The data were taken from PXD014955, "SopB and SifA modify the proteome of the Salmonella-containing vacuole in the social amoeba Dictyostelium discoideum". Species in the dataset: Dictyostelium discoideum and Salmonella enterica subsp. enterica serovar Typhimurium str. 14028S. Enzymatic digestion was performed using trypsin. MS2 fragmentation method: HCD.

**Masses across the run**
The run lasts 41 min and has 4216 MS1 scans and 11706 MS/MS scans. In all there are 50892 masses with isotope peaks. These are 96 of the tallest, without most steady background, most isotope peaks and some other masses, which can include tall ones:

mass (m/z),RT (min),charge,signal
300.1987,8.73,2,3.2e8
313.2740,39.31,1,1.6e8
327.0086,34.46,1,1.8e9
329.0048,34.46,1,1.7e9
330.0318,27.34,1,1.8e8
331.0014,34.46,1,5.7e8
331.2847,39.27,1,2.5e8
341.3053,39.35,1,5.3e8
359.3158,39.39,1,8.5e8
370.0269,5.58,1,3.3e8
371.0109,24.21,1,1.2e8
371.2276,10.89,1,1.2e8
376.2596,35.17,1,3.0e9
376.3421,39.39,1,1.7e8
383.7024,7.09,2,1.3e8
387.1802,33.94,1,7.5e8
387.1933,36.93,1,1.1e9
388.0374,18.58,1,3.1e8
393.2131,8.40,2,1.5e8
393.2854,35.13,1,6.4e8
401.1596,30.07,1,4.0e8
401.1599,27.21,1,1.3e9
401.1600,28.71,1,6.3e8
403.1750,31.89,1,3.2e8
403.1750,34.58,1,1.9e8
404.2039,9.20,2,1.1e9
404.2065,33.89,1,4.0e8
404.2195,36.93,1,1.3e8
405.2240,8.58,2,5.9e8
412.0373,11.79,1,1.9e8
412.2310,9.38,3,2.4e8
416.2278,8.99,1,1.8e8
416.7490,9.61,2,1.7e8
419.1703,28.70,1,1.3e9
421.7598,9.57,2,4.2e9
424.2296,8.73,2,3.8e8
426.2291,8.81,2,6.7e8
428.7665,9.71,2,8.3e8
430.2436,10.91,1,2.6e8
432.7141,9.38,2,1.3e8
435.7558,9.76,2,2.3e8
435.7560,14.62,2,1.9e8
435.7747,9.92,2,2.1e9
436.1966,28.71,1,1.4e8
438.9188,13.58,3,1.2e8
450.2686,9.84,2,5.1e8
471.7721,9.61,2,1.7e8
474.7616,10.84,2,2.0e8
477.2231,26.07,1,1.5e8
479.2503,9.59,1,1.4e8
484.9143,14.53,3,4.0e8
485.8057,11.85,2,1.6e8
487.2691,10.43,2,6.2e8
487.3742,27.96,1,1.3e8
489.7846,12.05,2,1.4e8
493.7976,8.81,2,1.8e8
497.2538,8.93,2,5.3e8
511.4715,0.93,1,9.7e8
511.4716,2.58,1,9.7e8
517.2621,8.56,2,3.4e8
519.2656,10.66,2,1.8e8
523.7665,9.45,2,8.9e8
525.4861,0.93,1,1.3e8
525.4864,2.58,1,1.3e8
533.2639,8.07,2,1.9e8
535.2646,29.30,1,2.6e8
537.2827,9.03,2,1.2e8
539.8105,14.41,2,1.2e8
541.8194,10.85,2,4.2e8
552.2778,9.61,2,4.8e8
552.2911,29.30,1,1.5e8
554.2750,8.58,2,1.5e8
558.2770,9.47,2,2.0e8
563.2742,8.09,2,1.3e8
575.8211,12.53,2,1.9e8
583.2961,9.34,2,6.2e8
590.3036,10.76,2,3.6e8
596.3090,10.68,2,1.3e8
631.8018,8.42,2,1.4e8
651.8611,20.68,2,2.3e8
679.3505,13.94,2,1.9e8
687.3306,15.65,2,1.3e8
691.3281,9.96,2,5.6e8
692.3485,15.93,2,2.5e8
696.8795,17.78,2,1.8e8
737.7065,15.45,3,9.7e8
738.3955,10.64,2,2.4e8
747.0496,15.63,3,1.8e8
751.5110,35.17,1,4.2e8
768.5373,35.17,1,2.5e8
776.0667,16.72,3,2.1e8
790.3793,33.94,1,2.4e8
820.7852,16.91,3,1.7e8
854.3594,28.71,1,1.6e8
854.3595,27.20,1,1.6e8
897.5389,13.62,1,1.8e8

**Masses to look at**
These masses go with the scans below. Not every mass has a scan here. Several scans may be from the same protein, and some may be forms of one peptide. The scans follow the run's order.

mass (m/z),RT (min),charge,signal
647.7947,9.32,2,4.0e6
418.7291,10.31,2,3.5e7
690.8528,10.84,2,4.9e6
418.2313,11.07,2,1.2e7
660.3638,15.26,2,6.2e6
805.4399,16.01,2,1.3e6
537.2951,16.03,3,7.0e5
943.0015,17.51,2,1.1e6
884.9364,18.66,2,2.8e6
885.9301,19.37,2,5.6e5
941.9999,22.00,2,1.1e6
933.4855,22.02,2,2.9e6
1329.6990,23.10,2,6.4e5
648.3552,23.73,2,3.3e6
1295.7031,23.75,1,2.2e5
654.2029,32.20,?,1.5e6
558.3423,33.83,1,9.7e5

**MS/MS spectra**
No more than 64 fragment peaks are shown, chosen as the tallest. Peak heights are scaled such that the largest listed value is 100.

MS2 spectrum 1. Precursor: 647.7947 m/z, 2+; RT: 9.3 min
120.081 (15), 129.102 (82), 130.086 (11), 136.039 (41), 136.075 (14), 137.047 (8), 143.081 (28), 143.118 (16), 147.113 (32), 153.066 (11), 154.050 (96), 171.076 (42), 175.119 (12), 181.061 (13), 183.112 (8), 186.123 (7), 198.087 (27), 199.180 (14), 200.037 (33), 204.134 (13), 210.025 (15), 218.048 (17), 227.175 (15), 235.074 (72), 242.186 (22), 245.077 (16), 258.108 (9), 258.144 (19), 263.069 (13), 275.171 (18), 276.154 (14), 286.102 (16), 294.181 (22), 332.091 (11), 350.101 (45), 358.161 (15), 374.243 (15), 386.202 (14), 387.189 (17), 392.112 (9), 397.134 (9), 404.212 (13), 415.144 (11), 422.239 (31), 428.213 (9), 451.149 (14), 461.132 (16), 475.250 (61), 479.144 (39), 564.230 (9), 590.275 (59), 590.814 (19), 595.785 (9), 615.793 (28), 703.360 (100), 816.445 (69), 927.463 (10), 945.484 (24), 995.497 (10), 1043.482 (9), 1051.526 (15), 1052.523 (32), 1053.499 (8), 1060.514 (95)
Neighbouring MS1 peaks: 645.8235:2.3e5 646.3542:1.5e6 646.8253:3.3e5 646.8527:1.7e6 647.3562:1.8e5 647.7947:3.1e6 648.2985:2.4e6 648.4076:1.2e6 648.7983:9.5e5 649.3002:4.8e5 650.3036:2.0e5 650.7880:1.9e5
Likeliest peptide: SM[+15.9949]DEILDAQEK (prob. 0.99)
Matched peaks:
129.102 y1-H2O
130.086 y1-NH3
147.113 y1
171.076 b2-CH4SO
199.180 internal-IL-CO
227.175 internal-IL
235.074 b2
245.077 internal-DE
258.108 internal-QE
258.144 y2-H2O
263.069 internal-M[+15.9949]D
276.154 y2
286.102 b3-CH4SO
332.091 b3-H2O
350.101 b3
358.161 internal-DEI
386.202 y3-H2O
387.189 y3-NH3
392.112 internal-M[+15.9949]DE
404.212 y3
415.144 b4-CH4SO
428.213 internal-LDAQ
451.149 a4
461.132 b4-H2O
475.250 y4
479.144 b4
590.275 y5
615.793 parent-CH4SO++
703.360 y6
816.445 y7
945.484 y8
1043.482 y9-NH3
1060.514 y9

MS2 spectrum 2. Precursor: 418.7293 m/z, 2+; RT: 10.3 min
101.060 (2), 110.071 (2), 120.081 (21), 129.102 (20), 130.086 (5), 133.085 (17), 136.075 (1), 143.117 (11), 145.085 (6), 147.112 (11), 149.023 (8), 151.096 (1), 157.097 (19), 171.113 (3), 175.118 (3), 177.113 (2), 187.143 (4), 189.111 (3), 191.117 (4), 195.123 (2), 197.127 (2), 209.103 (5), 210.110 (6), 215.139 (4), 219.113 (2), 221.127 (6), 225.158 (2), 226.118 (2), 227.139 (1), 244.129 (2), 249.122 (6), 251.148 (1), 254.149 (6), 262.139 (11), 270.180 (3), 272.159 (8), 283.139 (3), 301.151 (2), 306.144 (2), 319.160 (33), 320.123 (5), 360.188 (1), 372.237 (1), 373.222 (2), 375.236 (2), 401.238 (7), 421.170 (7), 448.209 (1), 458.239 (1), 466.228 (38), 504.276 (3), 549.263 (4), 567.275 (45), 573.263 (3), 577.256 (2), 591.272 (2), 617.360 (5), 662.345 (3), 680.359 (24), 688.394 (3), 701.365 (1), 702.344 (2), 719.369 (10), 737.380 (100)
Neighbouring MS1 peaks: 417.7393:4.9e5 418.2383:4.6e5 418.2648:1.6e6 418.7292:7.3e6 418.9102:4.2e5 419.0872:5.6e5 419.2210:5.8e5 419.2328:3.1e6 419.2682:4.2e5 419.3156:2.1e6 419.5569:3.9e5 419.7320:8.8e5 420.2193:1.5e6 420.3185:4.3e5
Likeliest peptide: VGLTFGDK (prob. 0.99)
Matched peaks:
120.081 immonium F
129.102 a2
130.086 y1-NH3
143.117 internal-GL-CO
147.112 y1
157.097 b2
171.113 internal-GL
187.143 internal-LT-CO
197.127 internal-LT-H2O
215.139 internal-LT
221.127 internal-TF-CO
244.129 y2-H2O
249.122 internal-TF
254.149 internal-GLT-H2O
262.139 y2
270.180 b3
272.159 internal-GLT
301.151 y3-H2O
306.144 internal-TFG
319.160 y3
320.123 internal-FGD
360.188 y7-H2O++
421.170 internal-TFGD
466.228 y4
549.263 y5-H2O
567.275 y5
662.345 y6-H2O
680.359 y6
719.369 y7-H2O
737.380 y7

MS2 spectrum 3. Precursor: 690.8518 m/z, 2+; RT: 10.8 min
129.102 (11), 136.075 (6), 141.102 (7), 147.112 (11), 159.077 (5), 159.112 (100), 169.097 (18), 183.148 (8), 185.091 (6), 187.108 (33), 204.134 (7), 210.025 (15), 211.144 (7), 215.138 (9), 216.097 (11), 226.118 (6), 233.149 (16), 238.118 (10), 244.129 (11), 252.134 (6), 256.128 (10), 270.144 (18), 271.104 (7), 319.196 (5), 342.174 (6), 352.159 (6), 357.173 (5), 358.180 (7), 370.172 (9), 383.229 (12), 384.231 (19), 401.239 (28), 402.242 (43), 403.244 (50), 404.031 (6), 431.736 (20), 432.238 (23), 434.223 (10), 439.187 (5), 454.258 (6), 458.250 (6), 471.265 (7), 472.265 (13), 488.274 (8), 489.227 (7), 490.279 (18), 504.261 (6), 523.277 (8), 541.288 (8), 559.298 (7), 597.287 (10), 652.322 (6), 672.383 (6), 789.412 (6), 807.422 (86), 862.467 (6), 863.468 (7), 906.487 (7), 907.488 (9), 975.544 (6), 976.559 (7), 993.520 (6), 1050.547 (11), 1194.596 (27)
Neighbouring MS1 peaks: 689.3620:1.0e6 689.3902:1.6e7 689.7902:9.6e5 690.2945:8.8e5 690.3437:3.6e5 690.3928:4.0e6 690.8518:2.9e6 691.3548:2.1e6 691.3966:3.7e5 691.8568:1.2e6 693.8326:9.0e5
Likeliest peptide: SVGSGSVPLYDATK (prob. 0.99)
Matched peaks:
129.102 y1-H2O
136.075 immonium Y
147.112 y1
159.112 a2
169.097 b2-H2O
183.148 internal-PL-CO
187.108 b2
211.144 internal-PL
226.118 b3-H2O
244.129 b3
319.196 y3
370.172 b5-H2O
434.223 y4
597.287 y5
789.412 y7-H2O
807.422 y7
906.487 y8
993.520 y9
1050.547 y10
1194.596 y12

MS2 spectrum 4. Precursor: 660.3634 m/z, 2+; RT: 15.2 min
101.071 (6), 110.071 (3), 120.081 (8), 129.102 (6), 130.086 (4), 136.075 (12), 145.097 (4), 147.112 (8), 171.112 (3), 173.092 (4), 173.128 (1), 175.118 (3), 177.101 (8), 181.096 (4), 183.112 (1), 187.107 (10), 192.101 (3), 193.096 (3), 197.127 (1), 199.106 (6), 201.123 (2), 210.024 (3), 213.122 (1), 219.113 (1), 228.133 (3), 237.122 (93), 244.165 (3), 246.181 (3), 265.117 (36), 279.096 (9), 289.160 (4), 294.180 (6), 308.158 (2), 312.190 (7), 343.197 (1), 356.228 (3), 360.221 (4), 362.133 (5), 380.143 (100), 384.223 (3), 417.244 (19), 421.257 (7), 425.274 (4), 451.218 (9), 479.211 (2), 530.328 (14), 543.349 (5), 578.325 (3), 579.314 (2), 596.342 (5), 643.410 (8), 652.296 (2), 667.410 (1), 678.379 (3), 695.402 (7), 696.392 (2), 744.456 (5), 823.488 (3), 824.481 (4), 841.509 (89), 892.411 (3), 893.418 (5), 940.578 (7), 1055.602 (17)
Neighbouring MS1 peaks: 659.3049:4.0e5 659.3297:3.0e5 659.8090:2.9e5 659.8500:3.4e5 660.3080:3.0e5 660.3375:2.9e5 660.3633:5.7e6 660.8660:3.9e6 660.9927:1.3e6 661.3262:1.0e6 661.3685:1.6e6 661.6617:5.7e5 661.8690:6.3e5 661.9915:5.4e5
Likeliest peptide: TYDVPTIIGNVK (prob. 0.99)
Matched peaks:
129.102 y1-H2O
130.086 y1-NH3
136.075 immonium Y
147.112 y1
171.112 internal-IG
181.096 internal-PT-H2O
197.127 internal-VP
199.106 internal-PT
237.122 a2
246.181 y2
265.117 b2
279.096 internal-YD
294.180 internal-PTI-H2O
312.190 internal-PTI
343.197 y3-NH3
360.221 y3
362.133 b3-H2O
380.143 b3
384.223 internal-IGNV
417.244 y4
421.257 y8++
425.274 internal-PTII
451.218 a4
479.211 b4
530.328 y5
596.342 internal-PTIIGN
643.410 y6
744.456 y7
824.481 y8-NH3
841.509 y8
940.578 y9
1055.602 y10

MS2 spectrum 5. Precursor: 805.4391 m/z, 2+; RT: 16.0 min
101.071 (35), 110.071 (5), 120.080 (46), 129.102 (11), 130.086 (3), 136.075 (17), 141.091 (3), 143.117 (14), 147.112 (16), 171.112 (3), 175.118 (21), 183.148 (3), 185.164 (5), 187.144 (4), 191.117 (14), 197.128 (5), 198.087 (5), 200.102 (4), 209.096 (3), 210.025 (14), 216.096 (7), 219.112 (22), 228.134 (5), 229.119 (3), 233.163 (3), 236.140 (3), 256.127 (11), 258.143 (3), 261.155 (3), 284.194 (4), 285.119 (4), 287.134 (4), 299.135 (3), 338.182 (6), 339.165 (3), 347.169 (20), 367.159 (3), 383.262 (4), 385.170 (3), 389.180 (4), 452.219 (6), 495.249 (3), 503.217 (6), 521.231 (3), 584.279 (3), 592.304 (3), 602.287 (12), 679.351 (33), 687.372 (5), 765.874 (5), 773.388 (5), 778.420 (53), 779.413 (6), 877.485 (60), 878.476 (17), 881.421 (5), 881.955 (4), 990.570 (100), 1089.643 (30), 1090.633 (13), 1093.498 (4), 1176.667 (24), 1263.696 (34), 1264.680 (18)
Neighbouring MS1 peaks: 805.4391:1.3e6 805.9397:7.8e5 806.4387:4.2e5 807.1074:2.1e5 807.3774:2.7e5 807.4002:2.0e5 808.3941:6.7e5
Likeliest peptide: FAQSSVIVVNINYR (prob. 0.99)
Matched peaks:
101.071 immonium Q
120.080 immonium F
136.075 immonium Y
175.118 y1
191.117 a2
198.087 internal-QS-H2O
200.102 internal-AQ
216.096 internal-QS
219.112 b2
228.134 internal-NI
287.134 internal-AQS
338.182 y2
347.169 b3
452.219 y3
503.217 b5-H2O
521.231 b5
602.287 b6-H2O
679.351 y5
687.372 y12-H2O++
778.420 y6
877.485 y7
990.570 y8
1089.643 y9
1176.667 y10
1263.696 y11

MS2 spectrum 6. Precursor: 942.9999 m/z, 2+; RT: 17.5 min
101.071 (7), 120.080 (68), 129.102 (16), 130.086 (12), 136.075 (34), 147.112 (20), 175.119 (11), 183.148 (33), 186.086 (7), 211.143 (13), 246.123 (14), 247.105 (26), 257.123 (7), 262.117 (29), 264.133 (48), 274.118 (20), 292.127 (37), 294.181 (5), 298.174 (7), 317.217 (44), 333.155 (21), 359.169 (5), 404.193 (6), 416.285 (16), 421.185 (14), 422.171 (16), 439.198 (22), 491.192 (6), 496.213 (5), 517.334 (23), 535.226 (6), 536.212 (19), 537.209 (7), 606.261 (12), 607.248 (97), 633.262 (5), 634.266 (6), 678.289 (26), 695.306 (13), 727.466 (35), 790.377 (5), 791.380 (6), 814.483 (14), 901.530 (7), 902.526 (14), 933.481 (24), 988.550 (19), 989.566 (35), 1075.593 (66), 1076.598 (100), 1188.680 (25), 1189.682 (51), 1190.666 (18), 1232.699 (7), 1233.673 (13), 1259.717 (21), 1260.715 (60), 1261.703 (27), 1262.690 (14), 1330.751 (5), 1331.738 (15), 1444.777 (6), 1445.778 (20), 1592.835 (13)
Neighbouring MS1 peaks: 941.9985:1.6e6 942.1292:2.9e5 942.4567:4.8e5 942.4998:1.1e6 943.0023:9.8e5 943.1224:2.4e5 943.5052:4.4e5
Likeliest peptide: QYFNAAISSSSPLTVGLK at M+2 (prob. 0.99)
Matched peaks:
101.071 a1
120.080 immonium F
129.102 y1-H2O
130.086 y1-NH3
136.075 immonium Y
147.112 y1
183.148 internal-PL-CO
186.086 internal-NA
211.143 internal-PL
257.123 internal-NAA
262.117 internal-FN
264.133 a2
274.118 b2-H2O
292.127 b2
298.174 internal-SPL
317.217 y3
333.155 internal-FNA
404.193 internal-FNAA
416.285 y4
421.185 b3-H2O
422.171 b3-NH3
439.198 b3
496.213 internal-YFNA
517.334 y5
535.226 b4-H2O
536.212 b4-NH3
606.261 b5-H2O
607.248 b5-NH3
678.289 b6-NH3
695.306 b6
727.466 y7
790.377 b7-H2O
791.380 b7-H2O isotope
901.530 y9
902.526 y9 isotope
933.481 parent-NH3++
1075.593 y11
1076.598 y11 isotope
1188.680 y12
1189.682 y12 isotope
1259.717 y13
1260.715 y13 isotope
1330.751 y14
1444.777 y15
1445.778 y15 isotope

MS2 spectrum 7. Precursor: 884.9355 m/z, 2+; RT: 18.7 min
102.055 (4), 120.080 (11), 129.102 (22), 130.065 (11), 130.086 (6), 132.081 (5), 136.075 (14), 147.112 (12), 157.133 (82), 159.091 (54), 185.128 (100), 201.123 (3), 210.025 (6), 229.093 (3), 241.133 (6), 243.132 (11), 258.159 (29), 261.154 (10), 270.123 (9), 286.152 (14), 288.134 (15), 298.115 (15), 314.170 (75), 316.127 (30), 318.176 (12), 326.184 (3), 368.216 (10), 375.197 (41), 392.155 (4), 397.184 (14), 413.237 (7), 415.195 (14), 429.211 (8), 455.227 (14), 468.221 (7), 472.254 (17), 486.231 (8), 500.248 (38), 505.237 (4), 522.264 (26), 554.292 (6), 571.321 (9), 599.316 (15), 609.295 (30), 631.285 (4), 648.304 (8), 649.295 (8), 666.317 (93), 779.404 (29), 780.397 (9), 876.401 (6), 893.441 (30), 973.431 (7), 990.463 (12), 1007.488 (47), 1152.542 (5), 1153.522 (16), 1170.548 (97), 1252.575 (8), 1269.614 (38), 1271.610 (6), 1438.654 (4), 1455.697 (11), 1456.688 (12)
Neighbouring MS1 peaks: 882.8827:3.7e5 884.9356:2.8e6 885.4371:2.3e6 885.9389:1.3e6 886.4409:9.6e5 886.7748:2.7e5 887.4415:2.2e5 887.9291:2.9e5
Likeliest peptide: ALEWVYNNIGSFGGNK (prob. 0.99)
Matched peaks:
102.055 immonium E
120.080 immonium F
129.102 y1-H2O
130.086 y1-NH3
136.075 immonium Y
147.112 y1
157.133 a2
159.091 immonium W
185.128 b2
229.093 internal-NN
243.132 internal-LE
258.159 internal-WV-CO
261.154 y2
286.152 internal-WV
288.134 internal-EW-CO
298.115 internal-EW-H2O
314.170 b3
316.127 internal-EW
318.176 y3
375.197 y4
392.155 internal-YNN
397.184 internal-EWV-H2O
415.195 internal-EWV
429.211 internal-LEW
472.254 a4
500.248 b4
505.237 y5-NH3
522.264 y5
571.321 a5
599.316 b5
609.295 y6
648.304 y7-H2O
649.295 y7-NH3
666.317 y7
779.404 y8
893.441 y9
973.431 b8-NH3
990.463 b8
1007.488 y10
1152.542 y11-H2O
1153.522 y11-NH3
1170.548 y11
1269.614 y12
1455.697 y13
1456.688 y13 isotope

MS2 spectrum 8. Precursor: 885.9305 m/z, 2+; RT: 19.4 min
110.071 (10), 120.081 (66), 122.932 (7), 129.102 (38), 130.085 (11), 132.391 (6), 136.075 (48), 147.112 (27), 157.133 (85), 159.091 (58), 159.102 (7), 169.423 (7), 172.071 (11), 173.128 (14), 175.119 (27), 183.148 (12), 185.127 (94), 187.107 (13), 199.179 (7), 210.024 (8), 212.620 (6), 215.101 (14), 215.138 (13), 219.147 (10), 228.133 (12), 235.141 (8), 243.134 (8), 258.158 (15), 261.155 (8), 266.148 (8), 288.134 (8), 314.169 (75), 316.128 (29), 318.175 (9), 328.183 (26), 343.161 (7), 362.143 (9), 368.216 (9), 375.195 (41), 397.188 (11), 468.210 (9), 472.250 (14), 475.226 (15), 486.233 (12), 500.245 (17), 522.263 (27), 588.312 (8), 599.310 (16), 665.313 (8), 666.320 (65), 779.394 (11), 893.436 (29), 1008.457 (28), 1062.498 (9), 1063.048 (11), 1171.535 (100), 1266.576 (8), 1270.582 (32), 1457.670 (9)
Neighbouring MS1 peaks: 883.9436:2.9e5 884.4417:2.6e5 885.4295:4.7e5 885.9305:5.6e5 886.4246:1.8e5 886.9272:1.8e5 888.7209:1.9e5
Likeliest peptide: ALEWVYN[+0.9840]NIGSFGGNK at M+1 (prob. 0.90)
Matched peaks:
120.081 immonium F
129.102 y1-H2O
130.085 y1-NH3
136.075 immonium Y
147.112 y1
157.133 a2
159.091 immonium W
172.071 internal-GN
185.127 b2
215.138 internal-LE-CO
228.133 internal-NI
243.134 internal-LE
261.155 y2
288.134 internal-EW-CO
314.169 b3
316.128 internal-EW
318.175 y3
343.161 internal-N[+0.9840]NI
375.195 y4
472.250 a4
500.245 b4
522.263 y5
599.310 b5
666.320 y7
779.394 y8
893.436 y9
1008.457 y10
1171.535 y11
1270.582 y12

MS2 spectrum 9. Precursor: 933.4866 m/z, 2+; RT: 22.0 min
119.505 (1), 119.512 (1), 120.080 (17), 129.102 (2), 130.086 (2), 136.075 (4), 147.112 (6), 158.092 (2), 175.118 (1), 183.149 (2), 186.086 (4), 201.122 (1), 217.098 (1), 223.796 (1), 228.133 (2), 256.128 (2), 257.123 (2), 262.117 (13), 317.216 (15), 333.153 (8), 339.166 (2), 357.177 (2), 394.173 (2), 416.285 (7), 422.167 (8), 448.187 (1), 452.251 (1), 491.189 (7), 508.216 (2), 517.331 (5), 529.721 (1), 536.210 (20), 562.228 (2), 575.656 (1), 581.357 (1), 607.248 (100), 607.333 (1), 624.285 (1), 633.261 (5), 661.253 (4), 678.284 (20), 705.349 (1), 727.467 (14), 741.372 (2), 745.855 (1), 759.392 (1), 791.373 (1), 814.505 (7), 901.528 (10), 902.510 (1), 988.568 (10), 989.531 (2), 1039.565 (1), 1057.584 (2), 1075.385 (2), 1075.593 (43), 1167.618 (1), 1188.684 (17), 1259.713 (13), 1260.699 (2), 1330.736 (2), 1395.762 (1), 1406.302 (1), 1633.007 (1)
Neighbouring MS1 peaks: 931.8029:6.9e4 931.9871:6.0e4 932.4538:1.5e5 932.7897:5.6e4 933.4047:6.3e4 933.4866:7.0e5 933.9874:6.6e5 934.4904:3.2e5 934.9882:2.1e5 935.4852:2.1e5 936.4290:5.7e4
Likeliest peptide: [-17.0265]-QYFNAAISSSSPLTVGLK (prob. 0.99)
Matched peaks:
120.080 immonium F
129.102 y1-H2O
130.086 y1-NH3
136.075 immonium Y
147.112 y1
158.092 internal-NA-CO
186.086 internal-NA
201.122 internal-IS
257.123 internal-NAA
262.117 internal-FN
317.216 y3
333.153 internal-FNA
394.173 a3
416.285 y4
422.167 b3
508.216 a4
517.331 y5
536.210 b4
607.248 b5
661.253 b6-NH3
678.284 b6
727.467 y7
791.373 b7
814.505 y8
901.528 y9
988.568 y10
1057.584 y11-H2O
1075.593 y11
1188.684 y12
1259.713 y13

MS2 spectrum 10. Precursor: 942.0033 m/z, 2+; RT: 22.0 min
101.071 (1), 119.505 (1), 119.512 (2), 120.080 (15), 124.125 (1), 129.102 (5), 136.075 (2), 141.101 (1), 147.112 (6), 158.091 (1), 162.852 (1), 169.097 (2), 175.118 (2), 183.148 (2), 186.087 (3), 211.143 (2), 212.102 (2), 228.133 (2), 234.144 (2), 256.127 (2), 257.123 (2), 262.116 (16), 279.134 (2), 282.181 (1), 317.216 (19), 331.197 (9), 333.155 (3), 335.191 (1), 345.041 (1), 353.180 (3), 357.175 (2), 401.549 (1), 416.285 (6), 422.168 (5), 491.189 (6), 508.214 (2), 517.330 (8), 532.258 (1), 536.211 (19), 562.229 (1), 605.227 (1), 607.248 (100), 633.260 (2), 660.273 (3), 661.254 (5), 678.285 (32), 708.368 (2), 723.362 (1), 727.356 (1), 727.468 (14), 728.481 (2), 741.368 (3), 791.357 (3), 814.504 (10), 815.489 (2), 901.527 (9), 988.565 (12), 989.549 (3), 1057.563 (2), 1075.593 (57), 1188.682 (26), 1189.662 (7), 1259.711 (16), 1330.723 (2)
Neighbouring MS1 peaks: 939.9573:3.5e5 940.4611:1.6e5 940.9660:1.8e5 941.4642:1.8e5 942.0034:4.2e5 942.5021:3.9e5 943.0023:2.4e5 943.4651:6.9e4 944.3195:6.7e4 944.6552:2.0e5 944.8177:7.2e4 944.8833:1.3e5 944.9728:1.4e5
Against scan 9, the neutral mass is about 17.03 Da heavier. The peaks in common include that scan's y5, y7, y8, y9, y10, y11, y12 and y13.
Likeliest peptide: QYFNAAISSSSPLTVGLK (prob. 0.99)
Matched peaks:
101.071 a1
120.080 immonium F
129.102 y1-H2O
136.075 immonium Y
147.112 y1
158.091 internal-NA-CO
183.148 internal-PL-CO
186.087 internal-NA
211.143 internal-PL
257.123 internal-NAA
262.116 internal-FN
317.216 y3
333.155 internal-FNA
416.285 y4
422.168 b3-NH3
517.330 y5
536.211 b4-NH3
607.248 b5-NH3
678.285 b6-NH3
727.468 y7
791.357 b7-NH3
814.504 y8
901.527 y9
988.565 y10
1075.593 y11
1188.682 y12
1259.711 y13

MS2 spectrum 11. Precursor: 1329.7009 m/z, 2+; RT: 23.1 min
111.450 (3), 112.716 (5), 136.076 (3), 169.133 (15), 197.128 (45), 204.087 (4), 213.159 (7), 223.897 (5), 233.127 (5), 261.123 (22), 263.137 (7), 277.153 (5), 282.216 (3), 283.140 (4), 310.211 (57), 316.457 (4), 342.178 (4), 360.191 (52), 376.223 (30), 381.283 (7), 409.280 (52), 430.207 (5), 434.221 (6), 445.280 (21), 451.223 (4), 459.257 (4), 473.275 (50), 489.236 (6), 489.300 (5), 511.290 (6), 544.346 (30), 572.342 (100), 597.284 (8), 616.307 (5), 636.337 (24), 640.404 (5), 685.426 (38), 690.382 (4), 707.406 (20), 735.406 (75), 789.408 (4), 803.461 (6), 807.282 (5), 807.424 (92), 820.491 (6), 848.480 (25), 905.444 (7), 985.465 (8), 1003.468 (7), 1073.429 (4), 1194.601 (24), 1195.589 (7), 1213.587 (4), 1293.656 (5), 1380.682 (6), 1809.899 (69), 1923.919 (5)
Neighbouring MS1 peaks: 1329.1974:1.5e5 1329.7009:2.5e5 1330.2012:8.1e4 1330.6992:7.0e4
Likeliest peptide: YPVIVYIPGGAFSVGSGSVPLYDATK at M+1 (prob. 0.90)
Matched peaks:
136.076 immonium Y
169.133 internal-PV-CO
197.128 internal-PV
213.159 internal-VI
233.127 a2
261.123 b2
263.137 internal-VY
277.153 internal-YI
283.140 internal-PGGA
310.211 internal-PVI
342.178 b3-H2O
360.191 b3
376.223 internal-IVY
409.280 internal-PVIV
430.207 internal-PGGAF
434.221 y4
445.280 a4
473.275 b4
489.236 internal-PLYD
544.346 a5
572.342 b5
597.284 y5
685.426 internal-PVIVYI
707.406 a6
735.406 b6
789.408 y7-H2O
807.424 y7
820.491 a7
848.480 b7
905.444 y19++
1194.601 y12
1293.656 y13
1380.682 y14
1809.899 y19

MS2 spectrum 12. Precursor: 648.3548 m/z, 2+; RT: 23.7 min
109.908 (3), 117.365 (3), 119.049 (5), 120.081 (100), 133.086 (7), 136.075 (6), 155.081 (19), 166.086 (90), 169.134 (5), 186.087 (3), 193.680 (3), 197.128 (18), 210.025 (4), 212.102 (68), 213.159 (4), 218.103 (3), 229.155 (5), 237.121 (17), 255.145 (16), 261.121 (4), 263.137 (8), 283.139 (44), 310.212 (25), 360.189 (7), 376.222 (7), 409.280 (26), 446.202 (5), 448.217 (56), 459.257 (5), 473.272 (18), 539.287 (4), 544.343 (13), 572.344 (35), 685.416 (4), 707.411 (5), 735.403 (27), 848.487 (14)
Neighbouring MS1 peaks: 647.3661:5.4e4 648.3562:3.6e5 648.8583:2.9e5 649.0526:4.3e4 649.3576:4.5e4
Likeliest peptide: YPVIVYIPGGAF (prob. 0.99)
Matched peaks:
120.081 immonium F
136.075 immonium Y
155.081 internal-PG
166.086 y1
169.134 internal-PV-CO
186.087 internal-GGA
197.128 internal-PV
212.102 internal-PGG
213.159 internal-VI
237.121 y2
261.121 b2
263.137 internal-VY
283.139 internal-PGGA
310.212 internal-PVI
360.189 b3
376.222 internal-IVY
409.280 internal-PVIV
448.217 y5
473.272 b4
544.343 a5
572.344 b5
707.411 a6
735.403 b6
848.487 b7

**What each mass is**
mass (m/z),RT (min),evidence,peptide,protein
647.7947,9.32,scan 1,SM[+15.9949]DEILDAQEK,D2
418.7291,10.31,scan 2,VGLTFGDK,D2
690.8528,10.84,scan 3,SVGSGSVPLYDATK,D2
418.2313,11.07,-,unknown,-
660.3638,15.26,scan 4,TYDVPTIIGNVK,D2
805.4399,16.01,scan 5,FAQSSVIVVNINYR,D2
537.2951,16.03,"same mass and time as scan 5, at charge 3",FAQSSVIVVNINYR,D2
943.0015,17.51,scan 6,QYFNAAISSSSPLTVGLK at M+2,D2
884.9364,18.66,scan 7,ALEWVYNNIGSFGGNK,D2
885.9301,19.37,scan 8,ALEWVYN[+0.9840]NIGSFGGNK at M+1,D2
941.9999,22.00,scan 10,QYFNAAISSSSPLTVGLK,D2
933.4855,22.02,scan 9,[-17.0265]-QYFNAAISSSSPLTVGLK,D2
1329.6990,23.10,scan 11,YPVIVYIPGGAFSVGSGSVPLYDATK at M+1,D2
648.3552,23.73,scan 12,YPVIVYIPGGAF,D2
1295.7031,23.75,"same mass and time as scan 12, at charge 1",YPVIVYIPGGAF,D2
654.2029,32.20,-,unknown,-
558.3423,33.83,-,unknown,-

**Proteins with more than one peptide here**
- Scans 1, 2, 3, 4, 5, 6, 7, 8, 9, 10, 11 and 12: 9 peptides of cAMP-regulated D2 protein (D2, P18142). These scans cover residues 126-165, 189-204, 230-247, 277-295 and 325-336 of its 535 residues.